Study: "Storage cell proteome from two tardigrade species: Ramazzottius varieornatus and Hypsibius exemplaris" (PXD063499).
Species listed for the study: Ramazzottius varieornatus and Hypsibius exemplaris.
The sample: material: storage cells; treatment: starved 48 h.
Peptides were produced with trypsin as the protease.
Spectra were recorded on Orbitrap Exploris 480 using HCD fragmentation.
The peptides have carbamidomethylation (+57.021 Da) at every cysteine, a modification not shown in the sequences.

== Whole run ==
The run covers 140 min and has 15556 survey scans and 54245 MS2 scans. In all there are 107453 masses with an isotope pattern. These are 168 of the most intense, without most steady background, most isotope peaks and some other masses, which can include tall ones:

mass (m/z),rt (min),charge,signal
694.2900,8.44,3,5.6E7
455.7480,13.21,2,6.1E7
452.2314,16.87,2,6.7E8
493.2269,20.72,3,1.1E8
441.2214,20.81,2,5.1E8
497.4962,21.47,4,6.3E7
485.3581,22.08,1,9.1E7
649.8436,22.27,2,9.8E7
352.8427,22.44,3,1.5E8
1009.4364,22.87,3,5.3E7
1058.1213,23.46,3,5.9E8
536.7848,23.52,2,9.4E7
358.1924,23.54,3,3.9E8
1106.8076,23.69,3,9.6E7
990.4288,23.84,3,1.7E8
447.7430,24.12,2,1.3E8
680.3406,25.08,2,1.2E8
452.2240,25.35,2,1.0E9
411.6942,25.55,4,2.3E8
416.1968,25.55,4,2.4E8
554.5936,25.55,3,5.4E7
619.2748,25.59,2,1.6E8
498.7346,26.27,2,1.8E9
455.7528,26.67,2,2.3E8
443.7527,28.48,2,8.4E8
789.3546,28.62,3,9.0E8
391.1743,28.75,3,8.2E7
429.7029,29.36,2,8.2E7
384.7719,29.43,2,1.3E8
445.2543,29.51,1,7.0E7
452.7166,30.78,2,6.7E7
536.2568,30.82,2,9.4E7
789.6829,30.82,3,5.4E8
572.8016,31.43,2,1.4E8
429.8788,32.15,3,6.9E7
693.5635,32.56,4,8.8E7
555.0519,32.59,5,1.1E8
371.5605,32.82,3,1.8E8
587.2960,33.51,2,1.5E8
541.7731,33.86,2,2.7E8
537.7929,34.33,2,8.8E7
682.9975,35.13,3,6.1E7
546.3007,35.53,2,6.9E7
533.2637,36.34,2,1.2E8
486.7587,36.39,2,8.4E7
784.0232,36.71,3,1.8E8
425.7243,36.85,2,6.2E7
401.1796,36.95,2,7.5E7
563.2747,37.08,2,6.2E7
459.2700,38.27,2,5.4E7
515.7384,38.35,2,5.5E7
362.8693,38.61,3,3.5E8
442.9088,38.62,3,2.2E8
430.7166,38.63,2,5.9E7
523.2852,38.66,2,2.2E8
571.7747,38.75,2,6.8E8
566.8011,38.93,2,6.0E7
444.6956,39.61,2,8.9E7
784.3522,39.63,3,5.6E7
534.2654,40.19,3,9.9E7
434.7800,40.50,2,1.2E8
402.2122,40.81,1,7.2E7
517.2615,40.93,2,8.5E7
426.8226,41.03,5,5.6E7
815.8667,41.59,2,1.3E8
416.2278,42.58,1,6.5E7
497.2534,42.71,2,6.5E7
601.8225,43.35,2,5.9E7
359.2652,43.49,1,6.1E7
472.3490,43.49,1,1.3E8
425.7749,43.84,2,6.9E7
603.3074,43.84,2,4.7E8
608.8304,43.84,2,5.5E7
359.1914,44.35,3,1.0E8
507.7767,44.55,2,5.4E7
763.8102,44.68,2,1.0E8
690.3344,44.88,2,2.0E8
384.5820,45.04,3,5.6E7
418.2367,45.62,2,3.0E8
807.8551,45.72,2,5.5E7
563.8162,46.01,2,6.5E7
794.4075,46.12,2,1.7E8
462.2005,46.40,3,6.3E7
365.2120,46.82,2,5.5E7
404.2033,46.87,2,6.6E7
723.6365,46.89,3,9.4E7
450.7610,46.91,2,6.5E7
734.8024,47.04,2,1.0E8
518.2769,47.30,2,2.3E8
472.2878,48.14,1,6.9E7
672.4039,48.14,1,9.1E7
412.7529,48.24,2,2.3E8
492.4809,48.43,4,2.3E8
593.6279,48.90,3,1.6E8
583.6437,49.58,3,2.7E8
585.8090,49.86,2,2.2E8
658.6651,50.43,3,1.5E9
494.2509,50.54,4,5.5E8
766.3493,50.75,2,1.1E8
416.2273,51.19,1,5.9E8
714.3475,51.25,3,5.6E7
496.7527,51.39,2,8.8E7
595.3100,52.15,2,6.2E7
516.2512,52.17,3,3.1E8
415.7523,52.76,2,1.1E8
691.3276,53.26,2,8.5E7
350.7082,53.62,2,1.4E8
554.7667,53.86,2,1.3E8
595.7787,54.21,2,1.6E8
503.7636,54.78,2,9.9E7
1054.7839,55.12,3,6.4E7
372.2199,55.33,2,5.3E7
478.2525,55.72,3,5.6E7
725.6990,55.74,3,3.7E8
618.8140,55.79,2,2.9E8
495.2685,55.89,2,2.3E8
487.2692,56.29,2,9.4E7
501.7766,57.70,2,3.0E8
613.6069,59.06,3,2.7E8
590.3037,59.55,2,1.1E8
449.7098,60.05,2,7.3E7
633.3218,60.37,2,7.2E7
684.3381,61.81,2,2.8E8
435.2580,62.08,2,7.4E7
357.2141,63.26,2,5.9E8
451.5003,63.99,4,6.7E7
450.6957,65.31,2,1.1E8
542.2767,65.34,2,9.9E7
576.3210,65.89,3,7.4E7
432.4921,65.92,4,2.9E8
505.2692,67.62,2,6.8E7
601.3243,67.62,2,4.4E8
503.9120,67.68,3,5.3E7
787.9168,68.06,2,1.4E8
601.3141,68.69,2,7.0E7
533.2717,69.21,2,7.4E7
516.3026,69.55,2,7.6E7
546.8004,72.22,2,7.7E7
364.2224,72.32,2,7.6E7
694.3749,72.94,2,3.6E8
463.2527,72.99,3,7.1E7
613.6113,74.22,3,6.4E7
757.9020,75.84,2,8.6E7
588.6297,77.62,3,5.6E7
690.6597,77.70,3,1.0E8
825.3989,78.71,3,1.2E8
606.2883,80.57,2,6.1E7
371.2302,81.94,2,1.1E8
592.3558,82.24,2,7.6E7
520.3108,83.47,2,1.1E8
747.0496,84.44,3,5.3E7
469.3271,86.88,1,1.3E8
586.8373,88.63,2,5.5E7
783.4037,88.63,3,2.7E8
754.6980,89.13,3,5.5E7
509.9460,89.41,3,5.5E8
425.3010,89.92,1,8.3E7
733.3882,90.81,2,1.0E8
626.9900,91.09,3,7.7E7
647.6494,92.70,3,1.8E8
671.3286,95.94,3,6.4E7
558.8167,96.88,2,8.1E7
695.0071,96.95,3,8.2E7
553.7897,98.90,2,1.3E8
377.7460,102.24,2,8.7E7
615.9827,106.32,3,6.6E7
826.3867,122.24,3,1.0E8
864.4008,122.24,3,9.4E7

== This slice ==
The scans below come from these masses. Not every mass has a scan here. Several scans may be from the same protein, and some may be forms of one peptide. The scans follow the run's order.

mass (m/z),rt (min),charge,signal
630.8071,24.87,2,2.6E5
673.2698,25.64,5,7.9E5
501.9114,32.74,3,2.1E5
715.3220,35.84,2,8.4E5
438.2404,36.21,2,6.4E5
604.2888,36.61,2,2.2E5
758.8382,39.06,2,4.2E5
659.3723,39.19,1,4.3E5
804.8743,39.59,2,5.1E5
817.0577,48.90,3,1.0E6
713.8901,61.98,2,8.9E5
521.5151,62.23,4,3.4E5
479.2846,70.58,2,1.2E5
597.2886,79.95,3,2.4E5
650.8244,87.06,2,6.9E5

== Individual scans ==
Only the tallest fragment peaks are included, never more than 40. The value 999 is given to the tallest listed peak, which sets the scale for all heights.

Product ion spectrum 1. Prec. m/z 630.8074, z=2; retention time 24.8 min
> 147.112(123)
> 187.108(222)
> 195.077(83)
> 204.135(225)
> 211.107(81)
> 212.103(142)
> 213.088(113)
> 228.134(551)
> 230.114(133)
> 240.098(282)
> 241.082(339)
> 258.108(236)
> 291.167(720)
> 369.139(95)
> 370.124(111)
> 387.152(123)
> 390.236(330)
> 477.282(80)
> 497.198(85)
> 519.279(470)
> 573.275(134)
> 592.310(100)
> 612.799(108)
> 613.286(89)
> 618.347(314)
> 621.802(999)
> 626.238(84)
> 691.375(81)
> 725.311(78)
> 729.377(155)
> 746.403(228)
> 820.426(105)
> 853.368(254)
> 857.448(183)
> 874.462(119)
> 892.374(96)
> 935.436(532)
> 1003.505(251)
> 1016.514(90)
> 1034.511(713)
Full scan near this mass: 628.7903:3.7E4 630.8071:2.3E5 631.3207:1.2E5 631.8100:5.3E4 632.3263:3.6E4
Interpretation: QEEQQVEVSGK (99%)
Protein: Fibronectin type-III domain-containing protein (RvY_05668-1, A0A1D1V1E8)
Fragment annotation:
- y1, 147.112
- y2, 204.135
- y3, 291.167
- y4, 390.236
- y5, 519.279
- y6, 618.347
- y7, 746.403
- y8, 874.462
- y9, 1003.505
- b2, 258.108
- b3, 387.152
- y2-NH3, 187.108
- y7-NH3, 729.377
- b2-H2O, 240.098
- b2-NH3, 241.082
- b3-H2O, 369.139
- b3-NH3, 370.124
- b4-H2O, 497.198
- b5-NH3, 626.238
- b6-NH3, 725.311
- b7-H2O, 853.368
- a2, 230.114
- p-H2O++, 621.802
- int. QV, 228.134

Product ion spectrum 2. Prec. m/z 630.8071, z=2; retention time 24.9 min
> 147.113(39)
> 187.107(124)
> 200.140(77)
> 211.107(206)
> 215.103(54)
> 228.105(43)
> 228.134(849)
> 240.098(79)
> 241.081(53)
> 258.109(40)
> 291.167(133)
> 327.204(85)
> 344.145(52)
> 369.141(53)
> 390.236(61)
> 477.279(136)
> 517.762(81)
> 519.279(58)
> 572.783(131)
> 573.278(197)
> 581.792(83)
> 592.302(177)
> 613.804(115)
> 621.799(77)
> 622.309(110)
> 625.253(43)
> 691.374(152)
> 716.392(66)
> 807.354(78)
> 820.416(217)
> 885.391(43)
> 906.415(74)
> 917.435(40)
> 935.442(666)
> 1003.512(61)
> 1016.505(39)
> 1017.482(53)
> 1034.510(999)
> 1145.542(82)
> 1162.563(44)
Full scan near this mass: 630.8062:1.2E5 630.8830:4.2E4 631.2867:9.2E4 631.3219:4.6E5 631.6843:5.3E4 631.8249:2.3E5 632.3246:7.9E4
The same precursor as scan 1 and at about the same time. Recurring here: scan 1's b2, y1, y3, y4, y5 and y9.
Interpretation: QEEQQVEVSGK (90%)
Protein: Fibronectin type-III domain-containing protein (RvY_05668-1, A0A1D1V1E8)
Fragment annotation:
- y1, 147.113
- y3, 291.167
- y4, 390.236
- y5, 519.279
- y9, 1003.512
- b2, 258.109
- y2-NH3, 187.107
- b2-H2O, 240.098
- b2-NH3, 241.081
- b3-H2O, 369.141
- b5-H2O, 625.253
- p-H2O++, 621.799

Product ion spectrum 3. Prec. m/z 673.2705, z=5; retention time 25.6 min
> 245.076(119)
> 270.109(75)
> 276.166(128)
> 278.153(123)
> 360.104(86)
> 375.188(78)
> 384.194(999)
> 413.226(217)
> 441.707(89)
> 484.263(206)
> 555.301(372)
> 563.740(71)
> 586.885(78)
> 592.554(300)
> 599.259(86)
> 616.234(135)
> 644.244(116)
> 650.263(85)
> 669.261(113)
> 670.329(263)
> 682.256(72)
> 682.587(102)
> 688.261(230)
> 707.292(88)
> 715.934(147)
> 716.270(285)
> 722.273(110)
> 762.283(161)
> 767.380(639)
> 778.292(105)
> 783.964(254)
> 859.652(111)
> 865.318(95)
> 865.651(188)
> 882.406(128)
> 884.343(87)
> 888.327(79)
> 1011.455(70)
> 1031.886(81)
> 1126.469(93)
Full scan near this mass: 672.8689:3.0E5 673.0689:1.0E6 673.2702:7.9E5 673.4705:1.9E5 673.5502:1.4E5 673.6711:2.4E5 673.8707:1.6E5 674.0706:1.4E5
Interpretation: GTEDHATGDSNHDADHDATDTADEDPDAAHTR picked at isotope +2 (99%)
Protein: Fibronectin type-III domain-containing protein (RvY_05668-1, A0A1D1V1E8)
Fragment annotation:
- y2, 276.166
- y3, 413.226
- y4, 484.263
- y5, 555.301
- y5++, 278.153
- y6, 670.329
- y7, 767.380
- y7++, 384.194
- y8, 882.406
- y8++, 441.707
- y9, 1011.455
- y10, 1126.469
- y10++, 563.740
- y11++, 599.259
- y13++, 707.292
- b9, 884.343
- b13++, 669.261
- b15++, 762.283
- b17++, 888.327
- b17+++, 592.554
- b18+++, 616.234
- b20++, 1031.886
- b20+++, 688.261
- b23+++, 783.964
- b25+++, 865.318
- y7-H2O++, 375.188
- b3-H2O, 270.109
- int. ED, 245.076
- int. DED, 360.104
- b25+++ iso1, 865.651

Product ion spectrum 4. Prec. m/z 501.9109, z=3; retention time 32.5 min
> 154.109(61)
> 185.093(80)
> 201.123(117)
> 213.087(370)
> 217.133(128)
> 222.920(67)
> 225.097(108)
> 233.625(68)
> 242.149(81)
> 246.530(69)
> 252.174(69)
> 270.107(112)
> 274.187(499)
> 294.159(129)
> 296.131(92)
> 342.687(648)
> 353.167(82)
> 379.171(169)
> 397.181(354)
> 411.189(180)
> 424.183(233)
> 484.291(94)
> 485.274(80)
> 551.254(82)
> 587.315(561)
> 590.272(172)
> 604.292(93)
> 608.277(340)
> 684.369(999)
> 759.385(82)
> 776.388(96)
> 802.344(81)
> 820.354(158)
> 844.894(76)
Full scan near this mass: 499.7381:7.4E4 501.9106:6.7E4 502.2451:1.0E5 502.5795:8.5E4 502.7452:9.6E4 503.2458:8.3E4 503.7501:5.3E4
Interpretation: HSATPGGPDPPTDVR (99%)
Protein: Fibronectin type-III domain-containing protein (RvY_05668-1, A0A1D1V1E8)
Fragment annotation:
- y2, 274.187
- y5, 587.315
- y5++, 294.159
- y6, 684.369
- y6++, 342.687
- b2, 225.097
- b3, 296.131
- b4, 397.181
- b6, 551.254
- b7, 608.277
- b8++, 353.167
- b9, 820.354
- b4-H2O, 379.171
- b7-H2O, 590.272
- b9-H2O, 802.344
- int. PD, 213.087
- int. GPD, 270.107
- int. DPPT, 411.189
- int. PGGPD, 424.183

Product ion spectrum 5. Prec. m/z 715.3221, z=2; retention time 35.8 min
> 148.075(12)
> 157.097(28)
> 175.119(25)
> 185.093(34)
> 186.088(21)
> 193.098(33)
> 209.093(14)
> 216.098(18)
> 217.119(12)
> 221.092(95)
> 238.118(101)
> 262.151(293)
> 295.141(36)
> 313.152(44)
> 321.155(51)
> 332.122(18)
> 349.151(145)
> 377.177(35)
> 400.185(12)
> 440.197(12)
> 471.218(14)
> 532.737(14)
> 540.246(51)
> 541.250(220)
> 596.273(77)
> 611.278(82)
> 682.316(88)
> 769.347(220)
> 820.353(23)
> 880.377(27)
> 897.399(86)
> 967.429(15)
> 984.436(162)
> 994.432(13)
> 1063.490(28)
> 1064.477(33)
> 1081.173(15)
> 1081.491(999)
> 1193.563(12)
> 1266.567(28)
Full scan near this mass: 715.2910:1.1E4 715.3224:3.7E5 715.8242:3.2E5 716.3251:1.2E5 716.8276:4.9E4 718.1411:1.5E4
Interpretation: YGQPSQSAAYDSR (99%)
Protein: Fibronectin type-III domain-containing protein (RvY_05668-1, A0A1D1V1E8)
Fragment annotation:
- y1, 175.119
- y2, 262.151
- y3, 377.177
- y4, 540.246
- y5, 611.278
- y6, 682.316
- y7, 769.347
- y8, 897.399
- y9, 984.436
- y10, 1081.491
- y10++, 541.250
- y12, 1266.567
- b2, 221.092
- b3, 349.151
- y8-NH3, 880.377
- y8-H2O++, 440.197
- y10-H2O, 1063.490
- y10-NH3++, 532.737
- y11-H2O++, 596.273
- b3-NH3, 332.122
- a2, 193.098
- a3, 321.155
- int. PS-CO, 157.097
- int. PS, 185.093
- int. GQ, 186.088
- int. SQ, 216.098
- int. QPS-H2O, 295.141
- int. QPS, 313.152
- int. PSQS, 400.185
- int. PSQSA, 471.218

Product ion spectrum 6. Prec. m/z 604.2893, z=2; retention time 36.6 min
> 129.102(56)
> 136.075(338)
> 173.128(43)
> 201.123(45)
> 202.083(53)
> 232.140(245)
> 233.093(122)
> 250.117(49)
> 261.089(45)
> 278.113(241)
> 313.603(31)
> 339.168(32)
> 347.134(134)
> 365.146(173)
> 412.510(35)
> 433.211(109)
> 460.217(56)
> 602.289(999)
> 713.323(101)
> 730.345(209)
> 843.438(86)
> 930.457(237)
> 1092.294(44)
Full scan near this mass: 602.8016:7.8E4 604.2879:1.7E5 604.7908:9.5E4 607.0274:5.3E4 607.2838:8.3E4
Interpretation: YNSLQPSADGR (99%)
Protein: Fibronectin type-III domain-containing protein (RvY_05668-1, A0A1D1V1E8)
Fragment annotation:
- y2, 232.140
- y6, 602.289
- y7, 730.345
- y8, 843.438
- y9, 930.457
- b2, 278.113
- b3, 365.146
- y7-NH3, 713.323
- b2-NH3, 261.089
- b3-H2O, 347.134
- b4-H2O, 460.217
- a2, 250.117
- int. SL-CO, 173.128
- int. SL, 201.123
- int. NS, 202.083
- imm(Y), 136.075

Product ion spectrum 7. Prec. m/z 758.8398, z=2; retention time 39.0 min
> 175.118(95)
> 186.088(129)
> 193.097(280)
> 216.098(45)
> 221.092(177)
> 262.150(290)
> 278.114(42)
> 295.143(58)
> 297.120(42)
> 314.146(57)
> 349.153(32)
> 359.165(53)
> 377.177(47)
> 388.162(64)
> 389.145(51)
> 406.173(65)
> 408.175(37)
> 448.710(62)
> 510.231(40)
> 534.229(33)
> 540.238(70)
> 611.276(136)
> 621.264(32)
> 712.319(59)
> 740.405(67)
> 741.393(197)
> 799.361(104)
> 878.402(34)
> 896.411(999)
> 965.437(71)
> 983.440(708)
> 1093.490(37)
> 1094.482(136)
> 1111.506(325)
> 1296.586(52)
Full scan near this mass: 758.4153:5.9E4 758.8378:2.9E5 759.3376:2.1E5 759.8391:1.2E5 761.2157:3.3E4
Interpretation: GYGQQSPSTAYDSR (99%)
Protein: Fibronectin type-III domain-containing protein (RvY_05668-1, A0A1D1V1E8)
Fragment annotation:
- y1, 175.118
- y2, 262.150
- y3, 377.177
- y4, 540.238
- y5, 611.276
- y6, 712.319
- y7, 799.361
- y8, 896.411
- y8++, 448.710
- y9, 983.440
- y10, 1111.506
- y12, 1296.586
- b2, 221.092
- b3, 278.114
- b4, 406.173
- b5, 534.229
- b6, 621.264
- y3-H2O, 359.165
- y8-H2O, 878.402
- y9-H2O, 965.437
- y10-H2O, 1093.490
- y10-NH3, 1094.482
- b4-H2O, 388.162
- b4-NH3, 389.145
- a2, 193.097
- int. GQ, 186.088
- int. QS, 216.098
- int. GQQ, 314.146
- int. YGQ, 349.153

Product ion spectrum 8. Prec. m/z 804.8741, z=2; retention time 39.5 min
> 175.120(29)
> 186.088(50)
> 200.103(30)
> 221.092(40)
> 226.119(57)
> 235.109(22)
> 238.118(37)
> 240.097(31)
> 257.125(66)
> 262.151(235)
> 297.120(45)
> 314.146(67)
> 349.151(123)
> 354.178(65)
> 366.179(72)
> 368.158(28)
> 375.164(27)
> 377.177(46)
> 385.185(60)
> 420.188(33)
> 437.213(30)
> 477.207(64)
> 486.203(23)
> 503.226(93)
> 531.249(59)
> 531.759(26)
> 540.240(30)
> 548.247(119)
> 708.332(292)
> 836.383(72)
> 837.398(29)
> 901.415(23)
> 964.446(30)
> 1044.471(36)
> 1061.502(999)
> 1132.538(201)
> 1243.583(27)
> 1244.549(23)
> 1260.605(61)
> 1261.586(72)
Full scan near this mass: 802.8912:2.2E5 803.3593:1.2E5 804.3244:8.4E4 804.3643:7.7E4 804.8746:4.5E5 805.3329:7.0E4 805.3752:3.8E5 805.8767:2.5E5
Interpretation: YGQQAPQQPAYDSR (99%)
Protein: Fibronectin type-III domain-containing protein (RvY_05668-1, A0A1D1V1E8)
Fragment annotation:
- y1, 175.120
- y2, 262.151
- y3, 377.177
- y4, 540.240
- y6, 708.332
- y7, 836.383
- y8, 964.446
- y9, 1061.502
- y9++, 531.249
- y10, 1132.538
- y11, 1260.605
- b2, 221.092
- b3, 349.151
- b4, 477.207
- b5, 548.247
- b8, 901.415
- y9-NH3, 1044.471
- y11-NH3, 1243.583
- int. GQ, 186.088
- int. QA, 200.103
- int. PQ, 226.119
- int. AY, 235.109
- int. QQ, 257.125
- int. GQQ, 314.146
- int. PQQ, 354.178
- int. GQQA, 385.185

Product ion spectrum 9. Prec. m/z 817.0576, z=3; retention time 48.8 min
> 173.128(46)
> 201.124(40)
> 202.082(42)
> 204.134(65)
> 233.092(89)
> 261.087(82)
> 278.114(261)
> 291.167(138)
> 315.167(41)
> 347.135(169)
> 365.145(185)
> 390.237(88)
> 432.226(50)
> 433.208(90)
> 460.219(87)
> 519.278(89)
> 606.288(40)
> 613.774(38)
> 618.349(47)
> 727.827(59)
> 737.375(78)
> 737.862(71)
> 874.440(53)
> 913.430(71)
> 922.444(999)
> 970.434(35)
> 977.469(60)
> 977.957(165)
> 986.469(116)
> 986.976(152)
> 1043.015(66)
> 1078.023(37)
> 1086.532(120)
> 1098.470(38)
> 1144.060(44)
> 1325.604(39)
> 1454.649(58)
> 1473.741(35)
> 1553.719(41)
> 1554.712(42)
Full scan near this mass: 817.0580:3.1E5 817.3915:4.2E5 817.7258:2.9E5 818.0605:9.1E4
Compared with scan 1, this peptide measures about 1188.55 Da heavier. The peaks in common include scan 1's y2, y3, y4, y5 and y6.
Interpretation: YNSLQPSADGRQEEQQVEVSGK (90%)
Protein: Fibronectin type-III domain-containing protein (RvY_05668-1, A0A1D1V1E8)
Fragment annotation:
- y2, 204.134
- y3, 291.167
- y4, 390.237
- y5, 519.278
- y6, 618.349
- y13, 1473.741
- y13++, 737.375
- y17++, 922.444
- y18++, 986.469
- y19++, 1043.015
- y20++, 1086.532
- b2, 278.114
- b3, 365.145
- b5, 606.288
- y18-H2O++, 977.469
- y18-NH3++, 977.957
- y20-NH3++, 1078.023
- b2-NH3, 261.087
- b3-H2O, 347.135
- b4-H2O, 460.219
- int. SL-CO, 173.128
- int. SL, 201.124
- int. NS, 202.082
- int. NSL, 315.167
- y18++ iso1, 986.976

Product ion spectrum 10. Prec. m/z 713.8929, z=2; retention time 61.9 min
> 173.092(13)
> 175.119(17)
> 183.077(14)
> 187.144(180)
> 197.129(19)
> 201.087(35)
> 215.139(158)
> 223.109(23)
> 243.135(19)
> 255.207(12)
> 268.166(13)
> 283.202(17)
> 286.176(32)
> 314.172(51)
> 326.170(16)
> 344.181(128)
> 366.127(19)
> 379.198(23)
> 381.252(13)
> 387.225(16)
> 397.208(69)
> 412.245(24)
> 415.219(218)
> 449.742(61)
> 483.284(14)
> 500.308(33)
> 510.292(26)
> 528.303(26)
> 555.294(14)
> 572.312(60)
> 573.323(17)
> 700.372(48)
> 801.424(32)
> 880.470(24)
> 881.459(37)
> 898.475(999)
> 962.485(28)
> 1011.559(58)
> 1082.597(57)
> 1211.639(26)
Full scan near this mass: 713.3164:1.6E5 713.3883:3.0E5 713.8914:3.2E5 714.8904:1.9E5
Interpretation: TLEALPTGAPSNVR picked at isotope +1 (99%)
Protein: Fibronectin type-III domain-containing protein (RvY_05668-1, A0A1D1V1E8)
Fragment annotation:
- y1, 175.119
- y5, 572.312
- y7, 700.372
- y8, 801.424
- y9, 898.475
- y9++, 449.742
- y10, 1011.559
- y11, 1082.597
- y12, 1211.639
- b2, 215.139
- b3, 344.181
- b4, 415.219
- b5, 528.303
- y5-NH3, 555.294
- y9-H2O, 880.470
- b2-H2O, 197.129
- b3-H2O, 326.170
- b4-H2O, 397.208
- b5-H2O, 510.292
- a2, 187.144
- a4, 387.225
- a5, 500.308
- int. EA-CO, 173.092
- int. EA-H2O, 183.077
- int. EA, 201.087
- int. LE, 243.135
- int. LEA, 314.172

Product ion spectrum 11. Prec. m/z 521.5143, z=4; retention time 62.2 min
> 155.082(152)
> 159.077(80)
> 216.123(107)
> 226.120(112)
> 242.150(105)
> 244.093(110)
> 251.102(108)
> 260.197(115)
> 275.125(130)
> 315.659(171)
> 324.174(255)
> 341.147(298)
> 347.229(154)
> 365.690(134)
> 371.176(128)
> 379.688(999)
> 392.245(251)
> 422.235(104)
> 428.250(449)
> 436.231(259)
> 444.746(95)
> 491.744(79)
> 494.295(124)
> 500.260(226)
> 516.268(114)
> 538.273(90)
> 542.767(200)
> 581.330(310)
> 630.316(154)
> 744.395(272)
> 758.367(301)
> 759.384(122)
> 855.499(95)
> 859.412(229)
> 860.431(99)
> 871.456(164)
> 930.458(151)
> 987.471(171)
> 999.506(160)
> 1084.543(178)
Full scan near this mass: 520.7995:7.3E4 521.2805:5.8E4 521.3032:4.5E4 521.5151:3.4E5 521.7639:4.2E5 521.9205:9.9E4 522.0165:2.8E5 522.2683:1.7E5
Interpretation: HHQINQLQPGADYSFSIK (99%)
Protein: Fibronectin type-III domain-containing protein (RvY_05668-1, A0A1D1V1E8)
Fragment annotation:
- y2, 260.197
- y3, 347.229
- y4, 494.295
- y5, 581.330
- y6, 744.395
- y7, 859.412
- y8, 930.458
- y9, 987.471
- y10, 1084.543
- y10++, 542.767
- b2, 275.125
- b4, 516.268
- b5, 630.316
- b5++, 315.659
- b6, 758.367
- b6++, 379.688
- b7, 871.456
- b7++, 436.231
- b8, 999.506
- b8++, 500.260
- b6-NH3++, 371.176
- b8-NH3++, 491.744
- int. PG, 155.082
- int. QP, 226.120
- int. QI, 242.150
- int. GAD, 244.093
- int. YS, 251.102
- int. PGAD, 341.147

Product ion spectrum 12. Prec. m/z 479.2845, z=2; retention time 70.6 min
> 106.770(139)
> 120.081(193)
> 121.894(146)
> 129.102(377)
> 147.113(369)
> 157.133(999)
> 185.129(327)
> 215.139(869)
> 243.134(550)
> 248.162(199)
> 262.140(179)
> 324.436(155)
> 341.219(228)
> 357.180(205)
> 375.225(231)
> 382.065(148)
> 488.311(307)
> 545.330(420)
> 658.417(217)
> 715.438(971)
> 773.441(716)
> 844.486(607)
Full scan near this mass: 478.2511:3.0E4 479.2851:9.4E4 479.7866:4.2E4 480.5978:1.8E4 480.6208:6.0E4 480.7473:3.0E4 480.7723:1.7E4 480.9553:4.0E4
Interpretation: LENLLLDK (99%)
Protein: non-specific serine/threonine protein kinase (RvY_13219-1, A0A1D1VR66)
Fragment annotation:
- y1, 147.113
- y2, 262.140
- y3, 375.225
- y4, 488.311
- y6, 715.438
- y7, 844.486
- b2, 243.134
- b3, 357.180
- y1-H2O, 129.102
- a2, 215.139
- int. NLL, 341.219

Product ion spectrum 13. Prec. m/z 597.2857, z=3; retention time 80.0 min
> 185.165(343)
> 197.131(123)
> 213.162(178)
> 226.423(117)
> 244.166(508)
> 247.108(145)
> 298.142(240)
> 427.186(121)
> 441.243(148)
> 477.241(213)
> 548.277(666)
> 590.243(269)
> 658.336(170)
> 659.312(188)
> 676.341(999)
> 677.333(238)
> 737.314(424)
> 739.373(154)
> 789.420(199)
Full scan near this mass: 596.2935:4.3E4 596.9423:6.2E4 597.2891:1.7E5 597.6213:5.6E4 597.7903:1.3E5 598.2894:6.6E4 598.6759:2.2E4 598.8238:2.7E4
Interpretation: PAEEYFYTIQATNSR (99%)
Protein: Fibronectin type-III domain-containing protein (RvY_05668-1, A0A1D1V1E8)
Fragment annotation:
- y4, 477.241
- y5, 548.277
- y6, 676.341
- y7, 789.420
- b3, 298.142
- b4, 427.186
- b5, 590.243
- b6, 737.314
- y6-H2O, 658.336
- y6-NH3, 659.312

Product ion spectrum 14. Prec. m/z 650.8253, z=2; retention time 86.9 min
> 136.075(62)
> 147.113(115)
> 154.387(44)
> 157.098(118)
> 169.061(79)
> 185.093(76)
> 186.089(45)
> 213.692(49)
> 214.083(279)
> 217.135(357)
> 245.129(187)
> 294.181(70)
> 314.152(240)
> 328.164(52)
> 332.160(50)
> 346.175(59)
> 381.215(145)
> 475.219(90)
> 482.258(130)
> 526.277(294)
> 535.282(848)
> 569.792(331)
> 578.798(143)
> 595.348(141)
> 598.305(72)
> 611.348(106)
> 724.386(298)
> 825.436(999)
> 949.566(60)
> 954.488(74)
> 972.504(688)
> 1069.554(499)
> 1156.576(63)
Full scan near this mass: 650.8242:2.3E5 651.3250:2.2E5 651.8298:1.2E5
Interpretation: GSSPFTEITSFK (99%)
Protein: Fibronectin type-III domain-containing protein (RvY_05668-1, A0A1D1V1E8)
Fragment annotation:
- y1, 147.113
- y2, 294.181
- y3, 381.215
- y4, 482.258
- y5, 595.348
- y6, 724.386
- y7, 825.436
- y8, 972.504
- y9, 1069.554
- y9++, 535.282
- y10, 1156.576
- y10++, 578.798
- y8-H2O, 954.488
- y9-H2O++, 526.277
- y10-H2O++, 569.792
- b3-H2O, 214.083
- int. SP-CO, 157.098
- int. SP, 185.093
- int. PF-CO, 217.135
- int. PF, 245.129
- int. SPF-H2O, 314.152
- int. PFT-H2O, 328.164
- int. SPF, 332.160
- int. PFT, 346.175
- int. PFTE, 475.219

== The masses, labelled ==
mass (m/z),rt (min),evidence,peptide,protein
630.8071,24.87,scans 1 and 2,QEEQQVEVSGK,Fibronectin type-III domain-containing protein (A0A1D1V1E8)
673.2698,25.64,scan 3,GTEDHATGDSNHDADHDATDTADEDPDAAHTR picked at isotope +2,Fibronectin type-III domain-containing protein (A0A1D1V1E8)
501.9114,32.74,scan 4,HSATPGGPDPPTDVR,Fibronectin type-III domain-containing protein (A0A1D1V1E8)
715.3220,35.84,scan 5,YGQPSQSAAYDSR,Fibronectin type-III domain-containing protein (A0A1D1V1E8)
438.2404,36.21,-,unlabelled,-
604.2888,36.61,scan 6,YNSLQPSADGR,Fibronectin type-III domain-containing protein (A0A1D1V1E8)
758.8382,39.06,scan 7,GYGQQSPSTAYDSR,Fibronectin type-III domain-containing protein (A0A1D1V1E8)
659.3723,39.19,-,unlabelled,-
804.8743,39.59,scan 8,YGQQAPQQPAYDSR,Fibronectin type-III domain-containing protein (A0A1D1V1E8)
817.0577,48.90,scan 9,YNSLQPSADGRQEEQQVEVSGK,Fibronectin type-III domain-containing protein (A0A1D1V1E8)
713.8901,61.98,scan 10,TLEALPTGAPSNVR picked at isotope +1,Fibronectin type-III domain-containing protein (A0A1D1V1E8)
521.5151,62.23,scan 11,HHQINQLQPGADYSFSIK,Fibronectin type-III domain-containing protein (A0A1D1V1E8)
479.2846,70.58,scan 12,LENLLLDK,non-specific serine/threonine protein kinase (A0A1D1VR66)
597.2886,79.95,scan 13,PAEEYFYTIQATNSR,Fibronectin type-III domain-containing protein (A0A1D1V1E8)
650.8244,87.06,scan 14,GSSPFTEITSFK,Fibronectin type-III domain-containing protein (A0A1D1V1E8)

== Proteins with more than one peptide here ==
- Scans 1, 2, 3, 4, 5, 6, 7, 8, 9, 10, 11, 13 and 14: 12 peptides of Fibronectin type-III domain-containing protein (RvY_05668-1, A0A1D1V1E8). These scans cover residues 181-221, 329-368, 386-399, 462-488, 727-741 and 861-892 of its 896 residues.